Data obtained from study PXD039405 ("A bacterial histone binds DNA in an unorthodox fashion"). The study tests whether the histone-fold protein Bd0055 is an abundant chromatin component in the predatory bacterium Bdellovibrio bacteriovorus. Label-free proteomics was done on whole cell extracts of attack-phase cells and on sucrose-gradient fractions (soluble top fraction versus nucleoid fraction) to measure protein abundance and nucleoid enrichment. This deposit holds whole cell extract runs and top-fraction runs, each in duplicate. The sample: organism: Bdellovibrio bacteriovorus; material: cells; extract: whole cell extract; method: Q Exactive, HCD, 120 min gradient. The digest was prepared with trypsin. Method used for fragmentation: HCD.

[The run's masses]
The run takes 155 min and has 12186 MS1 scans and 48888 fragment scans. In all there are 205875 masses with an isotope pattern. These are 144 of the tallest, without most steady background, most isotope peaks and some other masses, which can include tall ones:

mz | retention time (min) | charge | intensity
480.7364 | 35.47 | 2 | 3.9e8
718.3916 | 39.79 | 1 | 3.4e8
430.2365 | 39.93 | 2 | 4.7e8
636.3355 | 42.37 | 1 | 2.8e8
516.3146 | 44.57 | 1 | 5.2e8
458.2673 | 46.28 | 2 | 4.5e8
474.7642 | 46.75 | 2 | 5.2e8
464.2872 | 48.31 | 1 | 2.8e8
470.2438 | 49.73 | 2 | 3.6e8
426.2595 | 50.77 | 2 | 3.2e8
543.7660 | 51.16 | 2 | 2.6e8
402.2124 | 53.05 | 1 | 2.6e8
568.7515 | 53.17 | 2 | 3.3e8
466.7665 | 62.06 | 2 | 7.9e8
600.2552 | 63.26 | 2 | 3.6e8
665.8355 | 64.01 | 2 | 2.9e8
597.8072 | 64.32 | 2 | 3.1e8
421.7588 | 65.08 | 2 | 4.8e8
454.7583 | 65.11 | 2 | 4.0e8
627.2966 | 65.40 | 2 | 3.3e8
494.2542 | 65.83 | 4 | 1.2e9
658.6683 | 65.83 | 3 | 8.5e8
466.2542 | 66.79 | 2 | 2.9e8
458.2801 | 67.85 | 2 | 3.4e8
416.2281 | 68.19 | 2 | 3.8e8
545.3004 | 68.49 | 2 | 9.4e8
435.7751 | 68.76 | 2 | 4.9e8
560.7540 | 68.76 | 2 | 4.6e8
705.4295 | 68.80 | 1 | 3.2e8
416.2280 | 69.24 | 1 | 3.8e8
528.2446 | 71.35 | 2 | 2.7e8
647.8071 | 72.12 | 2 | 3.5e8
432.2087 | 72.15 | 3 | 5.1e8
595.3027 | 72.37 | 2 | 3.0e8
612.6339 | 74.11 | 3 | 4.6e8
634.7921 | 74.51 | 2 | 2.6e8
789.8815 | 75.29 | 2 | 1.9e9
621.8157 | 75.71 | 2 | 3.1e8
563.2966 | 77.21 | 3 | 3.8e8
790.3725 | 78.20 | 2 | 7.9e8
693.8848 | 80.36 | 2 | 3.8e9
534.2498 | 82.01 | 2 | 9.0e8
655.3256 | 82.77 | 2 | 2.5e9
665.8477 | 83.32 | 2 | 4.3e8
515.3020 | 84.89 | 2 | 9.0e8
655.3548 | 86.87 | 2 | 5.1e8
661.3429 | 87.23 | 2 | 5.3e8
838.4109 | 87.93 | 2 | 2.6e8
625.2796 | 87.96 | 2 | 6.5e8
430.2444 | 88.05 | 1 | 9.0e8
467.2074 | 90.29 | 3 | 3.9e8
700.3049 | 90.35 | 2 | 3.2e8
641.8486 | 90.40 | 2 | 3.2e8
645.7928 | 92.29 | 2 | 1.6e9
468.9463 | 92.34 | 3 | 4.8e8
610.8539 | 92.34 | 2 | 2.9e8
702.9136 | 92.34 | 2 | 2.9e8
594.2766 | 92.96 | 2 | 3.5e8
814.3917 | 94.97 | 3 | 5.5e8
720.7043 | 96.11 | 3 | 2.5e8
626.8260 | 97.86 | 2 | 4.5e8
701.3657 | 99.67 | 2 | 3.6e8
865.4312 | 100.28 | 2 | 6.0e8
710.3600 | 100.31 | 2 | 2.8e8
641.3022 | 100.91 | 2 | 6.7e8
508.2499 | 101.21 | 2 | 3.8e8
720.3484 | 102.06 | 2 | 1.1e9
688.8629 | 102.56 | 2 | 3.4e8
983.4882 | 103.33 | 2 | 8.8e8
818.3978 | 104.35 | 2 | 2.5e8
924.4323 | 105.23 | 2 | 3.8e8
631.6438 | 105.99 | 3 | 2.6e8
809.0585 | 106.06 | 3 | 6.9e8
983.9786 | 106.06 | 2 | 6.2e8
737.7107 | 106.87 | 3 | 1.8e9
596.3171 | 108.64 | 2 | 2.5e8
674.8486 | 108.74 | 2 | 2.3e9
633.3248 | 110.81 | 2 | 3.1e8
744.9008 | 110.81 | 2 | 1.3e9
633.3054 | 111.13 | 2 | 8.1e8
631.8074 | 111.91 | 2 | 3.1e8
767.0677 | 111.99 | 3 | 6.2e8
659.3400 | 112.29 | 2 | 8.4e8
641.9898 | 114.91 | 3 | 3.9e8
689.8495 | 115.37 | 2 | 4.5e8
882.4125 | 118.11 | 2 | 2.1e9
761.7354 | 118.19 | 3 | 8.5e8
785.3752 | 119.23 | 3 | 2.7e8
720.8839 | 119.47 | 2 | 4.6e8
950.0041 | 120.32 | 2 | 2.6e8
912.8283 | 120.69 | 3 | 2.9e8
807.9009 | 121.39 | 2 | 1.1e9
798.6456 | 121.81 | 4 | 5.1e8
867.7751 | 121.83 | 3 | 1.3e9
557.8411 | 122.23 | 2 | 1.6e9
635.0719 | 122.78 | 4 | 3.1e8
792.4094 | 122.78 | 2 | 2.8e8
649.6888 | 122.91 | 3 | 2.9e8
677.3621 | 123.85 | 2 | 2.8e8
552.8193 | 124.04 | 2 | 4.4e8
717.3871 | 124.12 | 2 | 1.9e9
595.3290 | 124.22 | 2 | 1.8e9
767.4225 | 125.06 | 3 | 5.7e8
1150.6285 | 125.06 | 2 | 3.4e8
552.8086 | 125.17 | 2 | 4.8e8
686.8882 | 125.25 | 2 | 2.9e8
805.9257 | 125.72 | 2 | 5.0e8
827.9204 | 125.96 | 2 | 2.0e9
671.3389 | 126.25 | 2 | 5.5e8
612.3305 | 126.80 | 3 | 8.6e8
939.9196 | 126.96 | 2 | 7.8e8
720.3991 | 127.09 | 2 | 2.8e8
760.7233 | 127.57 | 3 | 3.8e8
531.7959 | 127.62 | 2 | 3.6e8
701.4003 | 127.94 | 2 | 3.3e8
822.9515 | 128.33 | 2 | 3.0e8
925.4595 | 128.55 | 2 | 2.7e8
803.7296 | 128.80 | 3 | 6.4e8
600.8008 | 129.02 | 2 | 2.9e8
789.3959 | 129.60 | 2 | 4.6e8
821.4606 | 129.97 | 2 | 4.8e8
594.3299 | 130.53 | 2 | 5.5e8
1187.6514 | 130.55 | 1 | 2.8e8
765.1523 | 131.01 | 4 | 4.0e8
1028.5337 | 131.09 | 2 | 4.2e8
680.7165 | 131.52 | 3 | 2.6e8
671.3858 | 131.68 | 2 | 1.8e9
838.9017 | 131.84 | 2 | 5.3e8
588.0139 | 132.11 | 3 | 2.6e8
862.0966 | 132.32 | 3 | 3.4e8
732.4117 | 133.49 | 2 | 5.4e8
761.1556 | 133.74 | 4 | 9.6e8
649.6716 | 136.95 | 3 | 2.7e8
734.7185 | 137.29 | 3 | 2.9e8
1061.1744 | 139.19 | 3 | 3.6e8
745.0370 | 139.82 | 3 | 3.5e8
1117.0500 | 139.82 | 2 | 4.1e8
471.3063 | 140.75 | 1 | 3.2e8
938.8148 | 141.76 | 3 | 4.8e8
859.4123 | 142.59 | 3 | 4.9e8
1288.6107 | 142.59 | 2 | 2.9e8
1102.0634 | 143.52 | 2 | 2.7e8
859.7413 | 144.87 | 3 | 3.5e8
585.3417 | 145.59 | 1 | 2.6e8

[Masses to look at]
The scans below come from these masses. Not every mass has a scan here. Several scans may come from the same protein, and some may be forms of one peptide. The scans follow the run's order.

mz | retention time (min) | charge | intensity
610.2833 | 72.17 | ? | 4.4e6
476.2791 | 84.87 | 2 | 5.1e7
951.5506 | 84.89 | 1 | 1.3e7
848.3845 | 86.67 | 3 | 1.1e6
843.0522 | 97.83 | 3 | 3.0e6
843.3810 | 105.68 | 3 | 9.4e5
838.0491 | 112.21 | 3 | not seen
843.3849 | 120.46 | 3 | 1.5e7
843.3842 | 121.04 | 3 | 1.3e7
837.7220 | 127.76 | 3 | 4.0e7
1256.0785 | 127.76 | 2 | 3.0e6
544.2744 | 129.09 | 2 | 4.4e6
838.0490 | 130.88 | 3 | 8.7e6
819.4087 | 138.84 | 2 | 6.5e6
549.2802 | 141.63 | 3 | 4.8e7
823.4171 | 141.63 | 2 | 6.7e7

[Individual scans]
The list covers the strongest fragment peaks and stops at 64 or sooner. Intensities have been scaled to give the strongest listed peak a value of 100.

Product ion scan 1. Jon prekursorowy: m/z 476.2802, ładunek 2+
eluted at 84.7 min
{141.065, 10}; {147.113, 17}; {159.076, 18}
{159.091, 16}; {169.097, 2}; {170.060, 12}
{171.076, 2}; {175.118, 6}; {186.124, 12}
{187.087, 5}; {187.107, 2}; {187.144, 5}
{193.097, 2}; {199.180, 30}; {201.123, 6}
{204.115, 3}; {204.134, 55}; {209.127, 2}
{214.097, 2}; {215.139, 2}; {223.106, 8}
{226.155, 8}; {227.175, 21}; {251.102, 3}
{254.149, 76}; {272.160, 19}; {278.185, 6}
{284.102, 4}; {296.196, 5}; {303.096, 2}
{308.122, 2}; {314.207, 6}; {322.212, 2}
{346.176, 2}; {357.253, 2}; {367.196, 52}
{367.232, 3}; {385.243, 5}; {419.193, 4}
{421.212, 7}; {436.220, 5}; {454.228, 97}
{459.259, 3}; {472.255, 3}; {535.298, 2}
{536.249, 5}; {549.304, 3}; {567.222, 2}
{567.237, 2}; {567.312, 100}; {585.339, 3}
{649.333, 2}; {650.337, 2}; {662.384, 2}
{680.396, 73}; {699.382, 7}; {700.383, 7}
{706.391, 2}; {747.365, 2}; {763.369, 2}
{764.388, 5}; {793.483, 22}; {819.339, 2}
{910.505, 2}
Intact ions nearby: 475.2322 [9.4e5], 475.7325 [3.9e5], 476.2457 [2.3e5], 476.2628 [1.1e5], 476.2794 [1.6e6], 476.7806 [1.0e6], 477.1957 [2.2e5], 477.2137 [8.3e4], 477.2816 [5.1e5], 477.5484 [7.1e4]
Plausible peptides: {"GTLLISYGK": "99%"}
Peak assignments:
- 147.113: y1
- 204.134: y2
- 367.196: y3
- 454.228: y4
- 567.312: y5
- 680.396: y6
- 793.483: y7
- 159.076: b2
- 272.160: b3
- 385.243: b4
- 186.124: y2-H2O
- 187.107: y2-NH3
- 436.220: y4-H2O
- 549.304: y5-H2O
- 662.384: y6-H2O
- 141.065: b2-H2O
- 254.149: b3-H2O
- 367.232: b4-H2O
- 187.144: internal-TL-CO
- 199.180: internal-LL-CO
- 201.123: internal-IS
- 215.139: internal-TL
- 223.106: internal-SY-CO
- 227.175: internal-LL
- 251.102: internal-SY
- 296.196: internal-LIS-H2O
- 308.122: internal-SYG
- 314.207: internal-LIS

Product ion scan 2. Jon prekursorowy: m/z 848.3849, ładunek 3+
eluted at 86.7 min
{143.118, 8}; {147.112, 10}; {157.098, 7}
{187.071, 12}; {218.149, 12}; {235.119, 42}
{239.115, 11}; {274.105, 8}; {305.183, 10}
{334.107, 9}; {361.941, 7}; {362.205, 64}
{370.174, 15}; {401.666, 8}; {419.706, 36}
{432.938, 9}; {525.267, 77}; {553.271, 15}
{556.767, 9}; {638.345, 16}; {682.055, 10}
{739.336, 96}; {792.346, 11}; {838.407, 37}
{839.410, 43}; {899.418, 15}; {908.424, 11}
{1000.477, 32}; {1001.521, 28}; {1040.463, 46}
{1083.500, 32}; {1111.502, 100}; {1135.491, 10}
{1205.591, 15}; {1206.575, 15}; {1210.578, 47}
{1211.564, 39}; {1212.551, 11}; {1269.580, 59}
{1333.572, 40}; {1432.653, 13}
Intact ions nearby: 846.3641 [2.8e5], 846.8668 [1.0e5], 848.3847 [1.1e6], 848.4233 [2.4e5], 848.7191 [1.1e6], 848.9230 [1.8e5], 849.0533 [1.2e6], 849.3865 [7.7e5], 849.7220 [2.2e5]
Plausible peptides: {"HTSINGEVSDAVGEM(ox)TNM(ox)IYGSAK": "99%"}
Peak assignments:
- 147.112: y1
- 218.149: y2
- 305.183: y3
- 362.205: y4
- 525.267: y5
- 638.345: y6
- 899.418: y8
- 1000.477: y9
- 1333.572: y12
- 1432.653: y13
- 239.115: b2
- 553.271: b5
- 739.336: b7
- 370.174: b7^2+
- 838.407: b8
- 419.706: b8^2+
- 1040.463: b10
- 1111.502: b11
- 1210.578: b12
- 1212.551: y11-CH4SO
- 1269.580: y12-CH4SO
- 908.424: b9-NH3
- 1083.500: a11
- 157.098: internal-VG
- 187.071: internal-GE
- 274.105: internal-SDA
- 334.107: internal-GEM(ox)

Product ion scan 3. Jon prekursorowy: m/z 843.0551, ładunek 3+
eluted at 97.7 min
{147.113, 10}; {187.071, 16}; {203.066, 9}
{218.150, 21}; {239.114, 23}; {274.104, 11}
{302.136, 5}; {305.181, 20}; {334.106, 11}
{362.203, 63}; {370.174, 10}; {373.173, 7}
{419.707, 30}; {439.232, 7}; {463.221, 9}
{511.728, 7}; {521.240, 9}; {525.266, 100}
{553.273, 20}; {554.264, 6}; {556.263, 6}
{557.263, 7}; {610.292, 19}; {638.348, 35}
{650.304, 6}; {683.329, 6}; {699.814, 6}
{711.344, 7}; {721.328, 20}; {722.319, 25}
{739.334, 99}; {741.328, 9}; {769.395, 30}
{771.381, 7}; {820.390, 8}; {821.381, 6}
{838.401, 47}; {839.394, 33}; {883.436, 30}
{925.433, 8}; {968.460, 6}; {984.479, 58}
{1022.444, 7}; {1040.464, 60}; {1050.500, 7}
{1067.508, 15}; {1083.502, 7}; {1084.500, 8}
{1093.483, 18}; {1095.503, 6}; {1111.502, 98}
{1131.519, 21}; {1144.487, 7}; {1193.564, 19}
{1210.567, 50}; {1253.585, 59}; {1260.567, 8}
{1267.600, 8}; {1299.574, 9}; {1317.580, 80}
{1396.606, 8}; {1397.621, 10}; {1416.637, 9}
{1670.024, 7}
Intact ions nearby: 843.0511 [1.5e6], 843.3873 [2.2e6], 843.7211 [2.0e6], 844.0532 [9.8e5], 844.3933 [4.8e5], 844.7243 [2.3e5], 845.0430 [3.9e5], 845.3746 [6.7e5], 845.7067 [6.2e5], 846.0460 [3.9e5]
Compared with scan 2, the neutral mass is about 15.99 Da lighter. Recurring here: scan 2's b11, b12, y1, y2, y3, y4, y5 and y6. Shifted by that mass: scan 2's y8 to 883.436, y9 to 984.479, y12 to 1317.580, y13 to 1416.637.
Plausible peptides: {"HTSINGEVSDAVGEM(ox)TNMIYGSAK": "99%"}
Peak assignments:
- 147.113: y1
- 218.150: y2
- 305.181: y3
- 362.203: y4
- 525.266: y5
- 638.348: y6
- 769.395: y7
- 883.436: y8
- 984.479: y9
- 1131.519: y10
- 1260.567: y11
- 1317.580: y12
- 1416.637: y13
- 239.114: b2
- 439.232: b4
- 553.273: b5
- 610.292: b6
- 739.334: b7
- 370.174: b7^2+
- 838.401: b8
- 419.707: b8^2+
- 925.433: b9
- 463.221: b9^2+
- 1040.464: b10
- 1111.502: b11
- 556.263: b11^2+
- 1210.567: b12
- 1267.600: b13
- 557.263: y10-H2O^2+
- 1253.585: y12-CH4SO
- 1299.574: y12-H2O
- 699.814: y13-H2O^2+
- 721.328: b7-H2O
- 722.319: b7-NH3
- 820.390: b8-H2O
- 821.381: b8-NH3
- 1022.444: b10-H2O
- 511.728: b10-H2O^2+
- 1093.483: b11-H2O
- 711.344: a7
- 1083.502: a11
- 187.071: internal-GE
- 203.066: internal-SD
- 274.104: internal-SDA
- 302.136: internal-VSD
- 334.106: internal-GEM(ox)
- 373.173: internal-GEVS
- 1084.500: a11 13C

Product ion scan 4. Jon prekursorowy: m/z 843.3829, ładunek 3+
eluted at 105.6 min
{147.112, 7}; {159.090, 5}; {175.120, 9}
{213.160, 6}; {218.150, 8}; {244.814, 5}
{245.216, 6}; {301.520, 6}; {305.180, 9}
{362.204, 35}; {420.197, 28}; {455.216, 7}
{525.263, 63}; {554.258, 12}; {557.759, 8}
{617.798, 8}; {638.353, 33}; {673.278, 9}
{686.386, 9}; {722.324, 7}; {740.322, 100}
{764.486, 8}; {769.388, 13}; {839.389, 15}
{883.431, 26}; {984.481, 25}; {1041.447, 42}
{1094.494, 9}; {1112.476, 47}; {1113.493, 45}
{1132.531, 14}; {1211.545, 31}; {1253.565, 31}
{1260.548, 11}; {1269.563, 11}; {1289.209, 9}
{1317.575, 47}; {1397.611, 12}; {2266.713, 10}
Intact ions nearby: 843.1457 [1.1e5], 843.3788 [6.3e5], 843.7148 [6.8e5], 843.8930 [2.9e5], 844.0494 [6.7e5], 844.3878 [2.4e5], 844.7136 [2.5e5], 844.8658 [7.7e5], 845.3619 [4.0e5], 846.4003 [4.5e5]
Compared with scan 3, this peptide measures about 0.98 Da heavier. Shared peaks include scan 3's y4, y5, y6, y7, y8, y9, y11 and y12. Moved by the same mass, divided by the ion's charge: that scan's b5 to 554.258, b7 to 740.322, b8 to 839.389, b8^2+ to 420.197, b10 to 1041.447.
Plausible peptides: {"HTSIN(deam)GEVSDAVGEM(ox)TNMIYGSAK": "90%"}
Peak assignments:
- 147.112: y1
- 218.150: y2
- 305.180: y3
- 362.204: y4
- 525.263: y5
- 638.353: y6
- 769.388: y7
- 883.431: y8
- 984.481: y9
- 1260.548: y11
- 1317.575: y12
- 554.258: b5
- 740.322: b7
- 839.389: b8
- 420.197: b8^2+
- 1041.447: b10
- 1112.476: b11
- 1211.545: b12
- 1397.611: b14
- 1113.493: y10-H2O

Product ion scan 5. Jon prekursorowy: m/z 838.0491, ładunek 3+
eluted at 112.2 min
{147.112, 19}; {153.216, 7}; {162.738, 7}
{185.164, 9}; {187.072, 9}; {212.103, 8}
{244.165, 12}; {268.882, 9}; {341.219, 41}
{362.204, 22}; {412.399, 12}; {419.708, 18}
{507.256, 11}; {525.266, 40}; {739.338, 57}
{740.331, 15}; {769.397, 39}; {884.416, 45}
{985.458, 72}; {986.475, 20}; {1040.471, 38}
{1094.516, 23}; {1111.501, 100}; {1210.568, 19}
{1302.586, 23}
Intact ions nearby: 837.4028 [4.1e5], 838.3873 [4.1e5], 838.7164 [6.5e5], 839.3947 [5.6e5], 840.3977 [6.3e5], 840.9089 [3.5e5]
Compared with scan 4, this peptide measures about 16.00 Da lighter. Shared peaks include scan 4's y1, y4, y5 and y7.
Plausible peptides: {"HTSINGEVSDAVGEMTN(deam)MIYGSAK": "90%"}
Peak assignments:
- 147.112: y1
- 362.204: y4
- 525.266: y5
- 769.397: y7
- 884.416: y8
- 985.458: y9
- 1302.586: y12
- 739.338: b7
- 419.708: b8^2+
- 1040.471: b10
- 1111.501: b11
- 1210.568: b12
- 507.256: y5-H2O
- 187.072: internal-GE

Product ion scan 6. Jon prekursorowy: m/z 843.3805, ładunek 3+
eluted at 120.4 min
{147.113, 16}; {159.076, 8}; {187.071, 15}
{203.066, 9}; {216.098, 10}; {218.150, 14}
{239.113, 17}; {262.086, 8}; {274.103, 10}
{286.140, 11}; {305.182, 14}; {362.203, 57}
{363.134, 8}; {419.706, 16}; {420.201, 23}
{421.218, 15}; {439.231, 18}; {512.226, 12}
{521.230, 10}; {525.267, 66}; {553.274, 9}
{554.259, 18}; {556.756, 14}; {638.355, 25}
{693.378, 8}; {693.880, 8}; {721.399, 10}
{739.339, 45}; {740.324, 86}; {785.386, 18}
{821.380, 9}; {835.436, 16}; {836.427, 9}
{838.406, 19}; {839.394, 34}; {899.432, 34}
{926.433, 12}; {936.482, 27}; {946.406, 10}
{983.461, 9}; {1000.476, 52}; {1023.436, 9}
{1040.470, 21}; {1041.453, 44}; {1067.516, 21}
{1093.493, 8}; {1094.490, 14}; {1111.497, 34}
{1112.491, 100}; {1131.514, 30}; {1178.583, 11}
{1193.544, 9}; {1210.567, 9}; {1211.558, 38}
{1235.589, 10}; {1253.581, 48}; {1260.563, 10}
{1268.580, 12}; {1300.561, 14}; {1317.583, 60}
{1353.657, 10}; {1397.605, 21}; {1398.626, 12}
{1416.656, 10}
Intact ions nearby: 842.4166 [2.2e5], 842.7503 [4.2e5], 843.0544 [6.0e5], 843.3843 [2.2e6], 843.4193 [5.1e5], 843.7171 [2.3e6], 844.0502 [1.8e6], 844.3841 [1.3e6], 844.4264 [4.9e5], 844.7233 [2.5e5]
The same precursor as scan 4, but 15 min later. A modification may sit on another residue here, which would move the fragments between the two sites. The peaks in common include scan 4's y1, y2, y3, y4, y5, y6, y11 and y12.
Plausible peptides: {"HTSIN(deam)GEVSDAVGEMTNM(ox)IYGSAK": "95%"}
Peak assignments:
- 147.113: y1
- 218.150: y2
- 305.182: y3
- 362.203: y4
- 525.267: y5
- 638.355: y6
- 785.386: y7
- 899.432: y8
- 1000.476: y9
- 1131.514: y10
- 1260.563: y11
- 1317.583: y12
- 1416.656: y13
- 239.113: b2
- 439.231: b4
- 554.259: b5
- 740.324: b7
- 839.394: b8
- 420.201: b8^2+
- 926.433: b9
- 1041.453: b10
- 521.230: b10^2+
- 1112.491: b11
- 556.756: b11^2+
- 1211.558: b12
- 1268.580: b13
- 1397.605: b14
- 835.436: y8-CH4SO
- 936.482: y9-CH4SO
- 983.461: y9-NH3
- 1067.516: y10-CH4SO
- 1253.581: y12-CH4SO
- 1300.561: y12-NH3
- 1398.626: y13-H2O
- 1093.493: y21-NH3^2+
- 421.218: b4-H2O
- 821.380: b8-H2O
- 1023.436: b10-H2O
- 512.226: b10-H2O^2+
- 1094.490: b11-H2O
- 1193.544: b12-H2O
- 159.076: internal-SA
- 187.071: internal-GE
- 203.066: internal-SD
- 216.098: internal-TN
- 262.086: internal-NM(ox)
- 274.103: internal-SDA
- 286.140: internal-IN(deam)G
- 363.134: internal-TNM(ox)

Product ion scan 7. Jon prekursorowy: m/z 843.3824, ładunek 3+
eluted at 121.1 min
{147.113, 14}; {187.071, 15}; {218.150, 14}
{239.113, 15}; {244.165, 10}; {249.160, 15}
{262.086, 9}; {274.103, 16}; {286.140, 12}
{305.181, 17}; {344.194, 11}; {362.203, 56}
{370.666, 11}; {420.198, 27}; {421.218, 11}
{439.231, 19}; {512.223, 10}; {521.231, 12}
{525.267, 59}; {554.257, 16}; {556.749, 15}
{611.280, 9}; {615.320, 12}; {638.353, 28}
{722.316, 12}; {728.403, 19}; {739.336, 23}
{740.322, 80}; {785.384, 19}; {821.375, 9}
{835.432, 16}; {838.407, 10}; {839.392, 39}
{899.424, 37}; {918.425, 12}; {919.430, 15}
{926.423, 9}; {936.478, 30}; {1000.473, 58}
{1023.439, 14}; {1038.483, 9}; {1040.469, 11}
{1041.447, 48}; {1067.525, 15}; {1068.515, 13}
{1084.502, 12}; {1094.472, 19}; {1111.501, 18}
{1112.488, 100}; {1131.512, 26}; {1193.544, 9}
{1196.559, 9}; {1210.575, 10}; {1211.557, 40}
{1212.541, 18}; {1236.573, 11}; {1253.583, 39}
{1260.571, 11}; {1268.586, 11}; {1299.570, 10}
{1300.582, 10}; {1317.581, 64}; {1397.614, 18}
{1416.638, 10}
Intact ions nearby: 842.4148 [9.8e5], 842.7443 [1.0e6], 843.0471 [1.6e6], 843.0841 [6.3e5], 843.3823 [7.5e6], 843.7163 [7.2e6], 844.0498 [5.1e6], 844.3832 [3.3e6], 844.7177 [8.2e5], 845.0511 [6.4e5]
The same precursor as scan 4, but 16 min later. A modification may sit on another residue here, which would move the fragments between the two sites. The peaks in common include that scan's y1, y2, y3, y4, y5, y6, y11 and y12.
Plausible peptides: {"HTSIN(deam)GEVSDAVGEMTNM(ox)IYGSAK": "99%"}
Peak assignments:
- 147.113: y1
- 218.150: y2
- 305.181: y3
- 362.203: y4
- 525.267: y5
- 638.353: y6
- 785.384: y7
- 899.424: y8
- 1000.473: y9
- 1131.512: y10
- 1260.571: y11
- 1317.581: y12
- 1416.638: y13
- 239.113: b2
- 439.231: b4
- 554.257: b5
- 611.280: b6
- 740.322: b7
- 370.666: b7^2+
- 839.392: b8
- 420.198: b8^2+
- 926.423: b9
- 1041.447: b10
- 521.231: b10^2+
- 1112.488: b11
- 556.749: b11^2+
- 1211.557: b12
- 1268.586: b13
- 1397.614: b14
- 344.194: y4-H2O
- 835.432: y8-CH4SO
- 936.478: y9-CH4SO
- 1067.525: y10-CH4SO
- 1196.559: y11-CH4SO
- 1253.583: y12-CH4SO
- 1299.570: y12-H2O
- 421.218: b4-H2O
- 722.316: b7-H2O
- 821.375: b8-H2O
- 1023.439: b10-H2O
- 512.223: b10-H2O^2+
- 1094.472: b11-H2O
- 1193.544: b12-H2O
- 187.071: internal-GE
- 262.086: internal-NM(ox)
- 274.103: internal-SDA
- 286.140: internal-IN(deam)G
- 1300.582: y12-H2O 13C

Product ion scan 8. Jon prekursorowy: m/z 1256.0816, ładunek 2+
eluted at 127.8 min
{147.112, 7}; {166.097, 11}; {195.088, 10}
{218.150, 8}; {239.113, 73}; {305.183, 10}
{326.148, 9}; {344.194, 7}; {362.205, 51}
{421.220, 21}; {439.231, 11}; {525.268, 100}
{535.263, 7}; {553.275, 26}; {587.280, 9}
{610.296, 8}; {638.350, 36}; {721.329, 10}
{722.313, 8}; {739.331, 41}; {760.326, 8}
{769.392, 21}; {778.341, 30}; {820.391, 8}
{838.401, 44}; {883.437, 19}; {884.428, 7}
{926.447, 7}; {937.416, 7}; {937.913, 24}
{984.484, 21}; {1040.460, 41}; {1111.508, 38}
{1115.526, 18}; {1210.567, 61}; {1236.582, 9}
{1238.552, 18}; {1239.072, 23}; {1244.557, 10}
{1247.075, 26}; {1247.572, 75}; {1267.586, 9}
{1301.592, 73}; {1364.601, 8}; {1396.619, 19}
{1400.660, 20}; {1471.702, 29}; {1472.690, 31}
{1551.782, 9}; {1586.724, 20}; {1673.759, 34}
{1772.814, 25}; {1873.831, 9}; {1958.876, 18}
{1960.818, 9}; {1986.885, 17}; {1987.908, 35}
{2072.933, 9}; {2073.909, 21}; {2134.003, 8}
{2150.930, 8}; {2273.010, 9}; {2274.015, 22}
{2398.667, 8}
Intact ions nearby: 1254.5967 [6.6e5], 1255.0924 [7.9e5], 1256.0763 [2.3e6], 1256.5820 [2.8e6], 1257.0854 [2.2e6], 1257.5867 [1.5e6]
Relative to scan 5, this peptide measures about 0.98 Da lighter. Recurring here: scan 5's b7, b10, b11, b12, y1, y4, y5 and y7. Shifted by that mass: that scan's y8 to 883.437, y9 to 984.484, y12 to 1301.592.
Plausible peptides: {"HTSINGEVSDAVGEMTNMIYGSAK": "99%"}
Peak assignments:
- 147.112: y1
- 218.150: y2
- 305.183: y3
- 362.205: y4
- 525.268: y5
- 638.350: y6
- 769.392: y7
- 883.437: y8
- 984.484: y9
- 1115.526: y10
- 1244.557: y11
- 1301.592: y12
- 1400.660: y13
- 1471.702: y14
- 1586.724: y15
- 1673.759: y16
- 1772.814: y17
- 1958.876: y19
- 2072.933: y20
- 2273.010: y22
- 239.113: b2
- 326.148: b3
- 439.231: b4
- 553.275: b5
- 610.296: b6
- 739.331: b7
- 838.401: b8
- 1040.460: b10
- 1111.508: b11
- 1210.567: b12
- 1267.586: b13
- 1396.619: b14
- 1873.831: b18
- 937.416: b18^2+
- 1986.885: b19
- 344.194: y4-H2O
- 421.220: b4-H2O
- 535.263: b5-H2O
- 721.329: b7-H2O
- 722.313: b7-NH3
- 820.391: b8-H2O
- 1247.075: precursor-H2O^2+
- 1247.572: precursor-NH3^2+
- 2274.015: y22 13C

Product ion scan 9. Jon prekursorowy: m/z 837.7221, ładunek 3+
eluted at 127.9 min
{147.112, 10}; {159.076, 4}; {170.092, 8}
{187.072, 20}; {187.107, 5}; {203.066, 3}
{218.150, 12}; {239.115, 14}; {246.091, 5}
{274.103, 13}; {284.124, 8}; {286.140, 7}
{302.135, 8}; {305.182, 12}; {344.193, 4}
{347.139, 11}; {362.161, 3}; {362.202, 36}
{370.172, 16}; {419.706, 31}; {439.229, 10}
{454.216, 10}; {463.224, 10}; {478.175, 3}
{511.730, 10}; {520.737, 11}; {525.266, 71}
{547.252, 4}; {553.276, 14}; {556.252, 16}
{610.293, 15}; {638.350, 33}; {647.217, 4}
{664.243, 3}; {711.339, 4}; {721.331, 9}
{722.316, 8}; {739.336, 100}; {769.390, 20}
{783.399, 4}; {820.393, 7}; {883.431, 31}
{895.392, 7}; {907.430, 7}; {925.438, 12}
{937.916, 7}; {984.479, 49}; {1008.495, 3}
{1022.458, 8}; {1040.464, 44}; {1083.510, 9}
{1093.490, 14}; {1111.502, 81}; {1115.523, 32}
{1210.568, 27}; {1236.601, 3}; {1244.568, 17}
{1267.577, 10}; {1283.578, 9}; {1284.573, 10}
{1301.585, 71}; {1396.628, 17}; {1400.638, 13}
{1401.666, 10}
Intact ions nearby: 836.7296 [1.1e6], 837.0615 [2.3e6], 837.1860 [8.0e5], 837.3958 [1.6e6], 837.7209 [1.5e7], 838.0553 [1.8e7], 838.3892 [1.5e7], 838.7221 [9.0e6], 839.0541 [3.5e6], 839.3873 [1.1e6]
The same neutral mass as scan 8, at another charge and at about the same time. Recurring here: scan 8's y5, y6, y7, y8, y9, y10, y11 and y12.
Plausible peptides: {"HTSINGEVSDAVGEMTNMIYGSAK": "99%"}
Peak assignments:
- 147.112: y1
- 218.150: y2
- 305.182: y3
- 362.202: y4
- 525.266: y5
- 638.350: y6
- 769.390: y7
- 883.431: y8
- 984.479: y9
- 1115.523: y10
- 1244.568: y11
- 1301.585: y12
- 239.115: b2
- 439.229: b4
- 553.276: b5
- 610.293: b6
- 739.336: b7
- 370.172: b7^2+
- 419.706: b8^2+
- 925.438: b9
- 463.224: b9^2+
- 1040.464: b10
- 520.737: b10^2+
- 1111.502: b11
- 556.252: b11^2+
- 1210.568: b12
- 1267.577: b13
- 1396.628: b14
- 344.193: y4-H2O
- 1283.578: y12-H2O
- 721.331: b7-H2O
- 722.316: b7-NH3
- 820.393: b8-H2O
- 907.430: b9-H2O
- 454.216: b9-H2O^2+
- 1022.458: b10-H2O
- 511.730: b10-H2O^2+
- 547.252: b11-H2O^2+
- 711.339: a7
- 1083.510: a11
- 159.076: internal-SA
- 187.072: internal-GE
- 187.107: internal-VS
- 203.066: internal-SD
- 246.091: internal-NM
- 274.103: internal-SDA
- 284.124: internal-VSD-H2O
- 286.140: internal-GEV
- 302.135: internal-VSD
- 347.139: internal-MTN
- 478.175: internal-MTNM
- 1284.573: y12-H2O 13C

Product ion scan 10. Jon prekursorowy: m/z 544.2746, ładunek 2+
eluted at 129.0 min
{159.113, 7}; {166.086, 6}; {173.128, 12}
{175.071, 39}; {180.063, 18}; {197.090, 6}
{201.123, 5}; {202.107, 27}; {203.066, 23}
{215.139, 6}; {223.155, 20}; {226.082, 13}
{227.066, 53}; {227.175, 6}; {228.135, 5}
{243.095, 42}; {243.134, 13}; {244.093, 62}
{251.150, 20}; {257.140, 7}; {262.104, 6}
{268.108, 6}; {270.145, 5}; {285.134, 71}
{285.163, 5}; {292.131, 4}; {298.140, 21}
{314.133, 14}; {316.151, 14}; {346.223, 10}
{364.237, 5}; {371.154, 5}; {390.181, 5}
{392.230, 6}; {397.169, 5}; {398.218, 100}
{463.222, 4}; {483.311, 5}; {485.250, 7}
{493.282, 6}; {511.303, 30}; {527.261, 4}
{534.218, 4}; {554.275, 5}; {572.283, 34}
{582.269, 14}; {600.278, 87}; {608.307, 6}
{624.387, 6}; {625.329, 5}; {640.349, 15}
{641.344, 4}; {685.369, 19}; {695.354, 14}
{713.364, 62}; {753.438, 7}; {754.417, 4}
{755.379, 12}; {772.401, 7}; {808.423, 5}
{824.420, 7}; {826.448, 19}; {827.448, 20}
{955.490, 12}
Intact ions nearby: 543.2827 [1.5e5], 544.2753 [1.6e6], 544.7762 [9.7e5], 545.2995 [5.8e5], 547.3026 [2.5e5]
Plausible peptides: {"DSIFHILEN": "99%"}
Peak assignments:
- 262.104: y2
- 625.329: y5
- 772.401: y6
- 203.066: b2
- 316.151: b3
- 463.222: b4
- 600.278: b5
- 713.364: b6
- 826.448: b7
- 955.490: b8
- 244.093: y2-H2O
- 608.307: y5-NH3
- 755.379: y6-NH3
- 298.140: b3-H2O
- 582.269: b5-H2O
- 695.354: b6-H2O
- 175.071: a2
- 572.283: a5
- 685.369: a6
- 364.237: internal-HIL
- 398.218: internal-IFH
- 485.250: internal-SIFH
- 511.303: internal-IFHI
- 827.448: b7 13C

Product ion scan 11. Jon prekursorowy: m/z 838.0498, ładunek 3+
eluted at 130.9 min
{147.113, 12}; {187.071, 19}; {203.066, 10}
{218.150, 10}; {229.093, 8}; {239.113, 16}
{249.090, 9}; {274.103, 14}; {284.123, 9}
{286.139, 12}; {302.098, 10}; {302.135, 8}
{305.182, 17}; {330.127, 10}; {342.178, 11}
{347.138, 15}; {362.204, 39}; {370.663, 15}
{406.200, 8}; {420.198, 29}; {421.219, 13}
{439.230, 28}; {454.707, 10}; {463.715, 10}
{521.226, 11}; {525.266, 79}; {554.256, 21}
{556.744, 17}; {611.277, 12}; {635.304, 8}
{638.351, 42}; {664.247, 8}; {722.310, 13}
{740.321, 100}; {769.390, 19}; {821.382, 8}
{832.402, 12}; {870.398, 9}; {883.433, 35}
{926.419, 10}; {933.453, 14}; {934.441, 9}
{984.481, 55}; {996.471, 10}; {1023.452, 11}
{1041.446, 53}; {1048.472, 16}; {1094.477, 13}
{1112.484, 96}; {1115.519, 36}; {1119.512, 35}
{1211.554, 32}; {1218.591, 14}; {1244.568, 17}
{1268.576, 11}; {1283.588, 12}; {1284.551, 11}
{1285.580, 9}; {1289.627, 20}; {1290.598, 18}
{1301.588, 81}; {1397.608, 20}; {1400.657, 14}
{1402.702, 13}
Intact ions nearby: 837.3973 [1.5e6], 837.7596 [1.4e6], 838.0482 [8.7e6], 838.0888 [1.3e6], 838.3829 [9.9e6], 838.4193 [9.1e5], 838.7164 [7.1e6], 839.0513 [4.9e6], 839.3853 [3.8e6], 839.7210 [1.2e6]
Same precursor as scan 5, but 19 min later. A modification may sit on another residue here, which would move the fragments between the two sites. Recurring here: that scan's y1, y4, y5 and y7.
Plausible peptides: {"HTSIN(deam)GEVSDAVGEMTNMIYGSAK": "99%"}
Peak assignments:
- 147.113: y1
- 218.150: y2
- 305.182: y3
- 362.204: y4
- 525.266: y5
- 638.351: y6
- 769.390: y7
- 883.433: y8
- 984.481: y9
- 1115.519: y10
- 1244.568: y11
- 1301.588: y12
- 1400.657: y13
- 239.113: b2
- 439.230: b4
- 554.256: b5
- 611.277: b6
- 740.321: b7
- 370.663: b7^2+
- 420.198: b8^2+
- 926.419: b9
- 463.715: b9^2+
- 1041.446: b10
- 521.226: b10^2+
- 1112.484: b11
- 556.744: b11^2+
- 1211.554: b12
- 1268.576: b13
- 1397.608: b14
- 1284.551: y12-NH3
- 421.219: b4-H2O
- 722.310: b7-H2O
- 821.382: b8-H2O
- 454.707: b9-H2O^2+
- 1094.477: b11-H2O
- 187.071: internal-GE
- 203.066: internal-SD
- 274.103: internal-SDA
- 284.123: internal-VSD-H2O
- 286.139: internal-IN(deam)G
- 302.098: internal-N(deam)GE
- 302.135: internal-VSD
- 347.138: internal-MTN

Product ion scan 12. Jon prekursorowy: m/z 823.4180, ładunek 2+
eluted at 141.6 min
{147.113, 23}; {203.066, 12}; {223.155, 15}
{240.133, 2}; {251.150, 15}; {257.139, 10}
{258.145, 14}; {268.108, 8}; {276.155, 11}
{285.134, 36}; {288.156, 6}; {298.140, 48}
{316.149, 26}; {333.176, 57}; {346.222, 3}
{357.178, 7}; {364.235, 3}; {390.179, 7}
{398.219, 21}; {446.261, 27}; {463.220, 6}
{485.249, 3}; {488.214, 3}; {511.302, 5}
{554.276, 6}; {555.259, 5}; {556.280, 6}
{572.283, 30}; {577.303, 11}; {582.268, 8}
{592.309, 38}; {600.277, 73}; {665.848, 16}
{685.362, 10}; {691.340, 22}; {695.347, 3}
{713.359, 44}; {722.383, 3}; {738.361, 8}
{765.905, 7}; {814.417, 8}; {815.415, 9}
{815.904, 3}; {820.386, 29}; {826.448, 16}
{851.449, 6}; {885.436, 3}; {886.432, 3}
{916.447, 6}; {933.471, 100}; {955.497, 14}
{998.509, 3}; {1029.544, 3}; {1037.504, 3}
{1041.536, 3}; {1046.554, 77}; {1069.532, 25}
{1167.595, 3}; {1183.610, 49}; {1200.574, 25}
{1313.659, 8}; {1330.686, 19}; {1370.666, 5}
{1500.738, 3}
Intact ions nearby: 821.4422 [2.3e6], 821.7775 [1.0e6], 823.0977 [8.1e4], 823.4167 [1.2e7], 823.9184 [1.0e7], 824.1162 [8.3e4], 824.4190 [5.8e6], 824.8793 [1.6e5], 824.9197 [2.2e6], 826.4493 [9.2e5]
Compared with scan 10, the neutral mass is about 558.29 Da heavier. The peaks in common include that scan's b2, b3, b4, b5, b6, b7 and b8. Moved by the same mass: that scan's y2 to 820.386 (y7 here), y5 to 1183.610 (y10 here), y6 to 1330.686 (y11 here).
Plausible peptides: {"DSIFHILENMLGEK": "99%"}
Peak assignments:
- 147.113: y1
- 276.155: y2
- 333.176: y3
- 446.261: y4
- 577.303: y5
- 691.340: y6
- 820.386: y7
- 933.471: y8
- 1046.554: y9
- 1183.610: y10
- 592.309: y10^2+
- 1330.686: y11
- 665.848: y11^2+
- 722.383: y12^2+
- 765.905: y13^2+
- 203.066: b2
- 316.149: b3
- 463.220: b4
- 600.277: b5
- 713.359: b6
- 826.448: b7
- 955.497: b8
- 1069.532: b9
- 1200.574: b10
- 1313.659: b11
- 1370.666: b12
- 258.145: y2-H2O
- 916.447: y8-NH3
- 1029.544: y9-NH3
- 298.140: b3-H2O
- 582.268: b5-H2O
- 695.347: b6-H2O
- 288.156: a3
- 572.283: a5
- 685.362: a6
- 1041.536: a9
- 814.417: precursor-H2O^2+
- 223.155: internal-HI-CO
- 251.150: internal-HI
- 257.139: internal-FH-CO
- 285.134: internal-FH
- 357.178: internal-LEN
- 364.235: internal-HIL
- 398.219: internal-IFH
- 485.249: internal-SIFH
- 488.214: internal-LENM
- 511.302: internal-IFHI

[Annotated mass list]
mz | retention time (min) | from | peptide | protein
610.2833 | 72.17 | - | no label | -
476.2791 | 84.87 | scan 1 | GTLLISYGK | cheX
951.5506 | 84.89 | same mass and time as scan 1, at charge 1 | GTLLISYGK | cheX
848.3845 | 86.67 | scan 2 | HTSINGEVSDAVGEM(ox)TNM(ox)IYGSAK | cheX
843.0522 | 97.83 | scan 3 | HTSINGEVSDAVGEM(ox)TNMIYGSAK | cheX
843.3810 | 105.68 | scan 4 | HTSIN(deam)GEVSDAVGEM(ox)TNMIYGSAK | cheX
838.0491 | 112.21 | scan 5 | HTSINGEVSDAVGEMTN(deam)MIYGSAK | cheX
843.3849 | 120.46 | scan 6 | HTSIN(deam)GEVSDAVGEMTNM(ox)IYGSAK | cheX
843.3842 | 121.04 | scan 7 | HTSIN(deam)GEVSDAVGEMTNM(ox)IYGSAK | cheX
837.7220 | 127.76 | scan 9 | HTSINGEVSDAVGEMTNMIYGSAK | cheX
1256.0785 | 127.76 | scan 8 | HTSINGEVSDAVGEMTNMIYGSAK | cheX
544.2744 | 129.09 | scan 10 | DSIFHILEN | cheX
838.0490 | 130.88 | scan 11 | HTSIN(deam)GEVSDAVGEMTNMIYGSAK | cheX
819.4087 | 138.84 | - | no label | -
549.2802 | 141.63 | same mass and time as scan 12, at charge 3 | DSIFHILENMLGEK | cheX
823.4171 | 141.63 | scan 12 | DSIFHILENMLGEK | cheX

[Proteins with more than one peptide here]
- Scans 1, 2, 3, 4, 5, 6, 7, 8, 9, 10, 11 and 12: 4 peptides of Putative chemotaxis protein CheX (cheX, Q6MM24). These scans cover residues 67-113 of its 166 residues.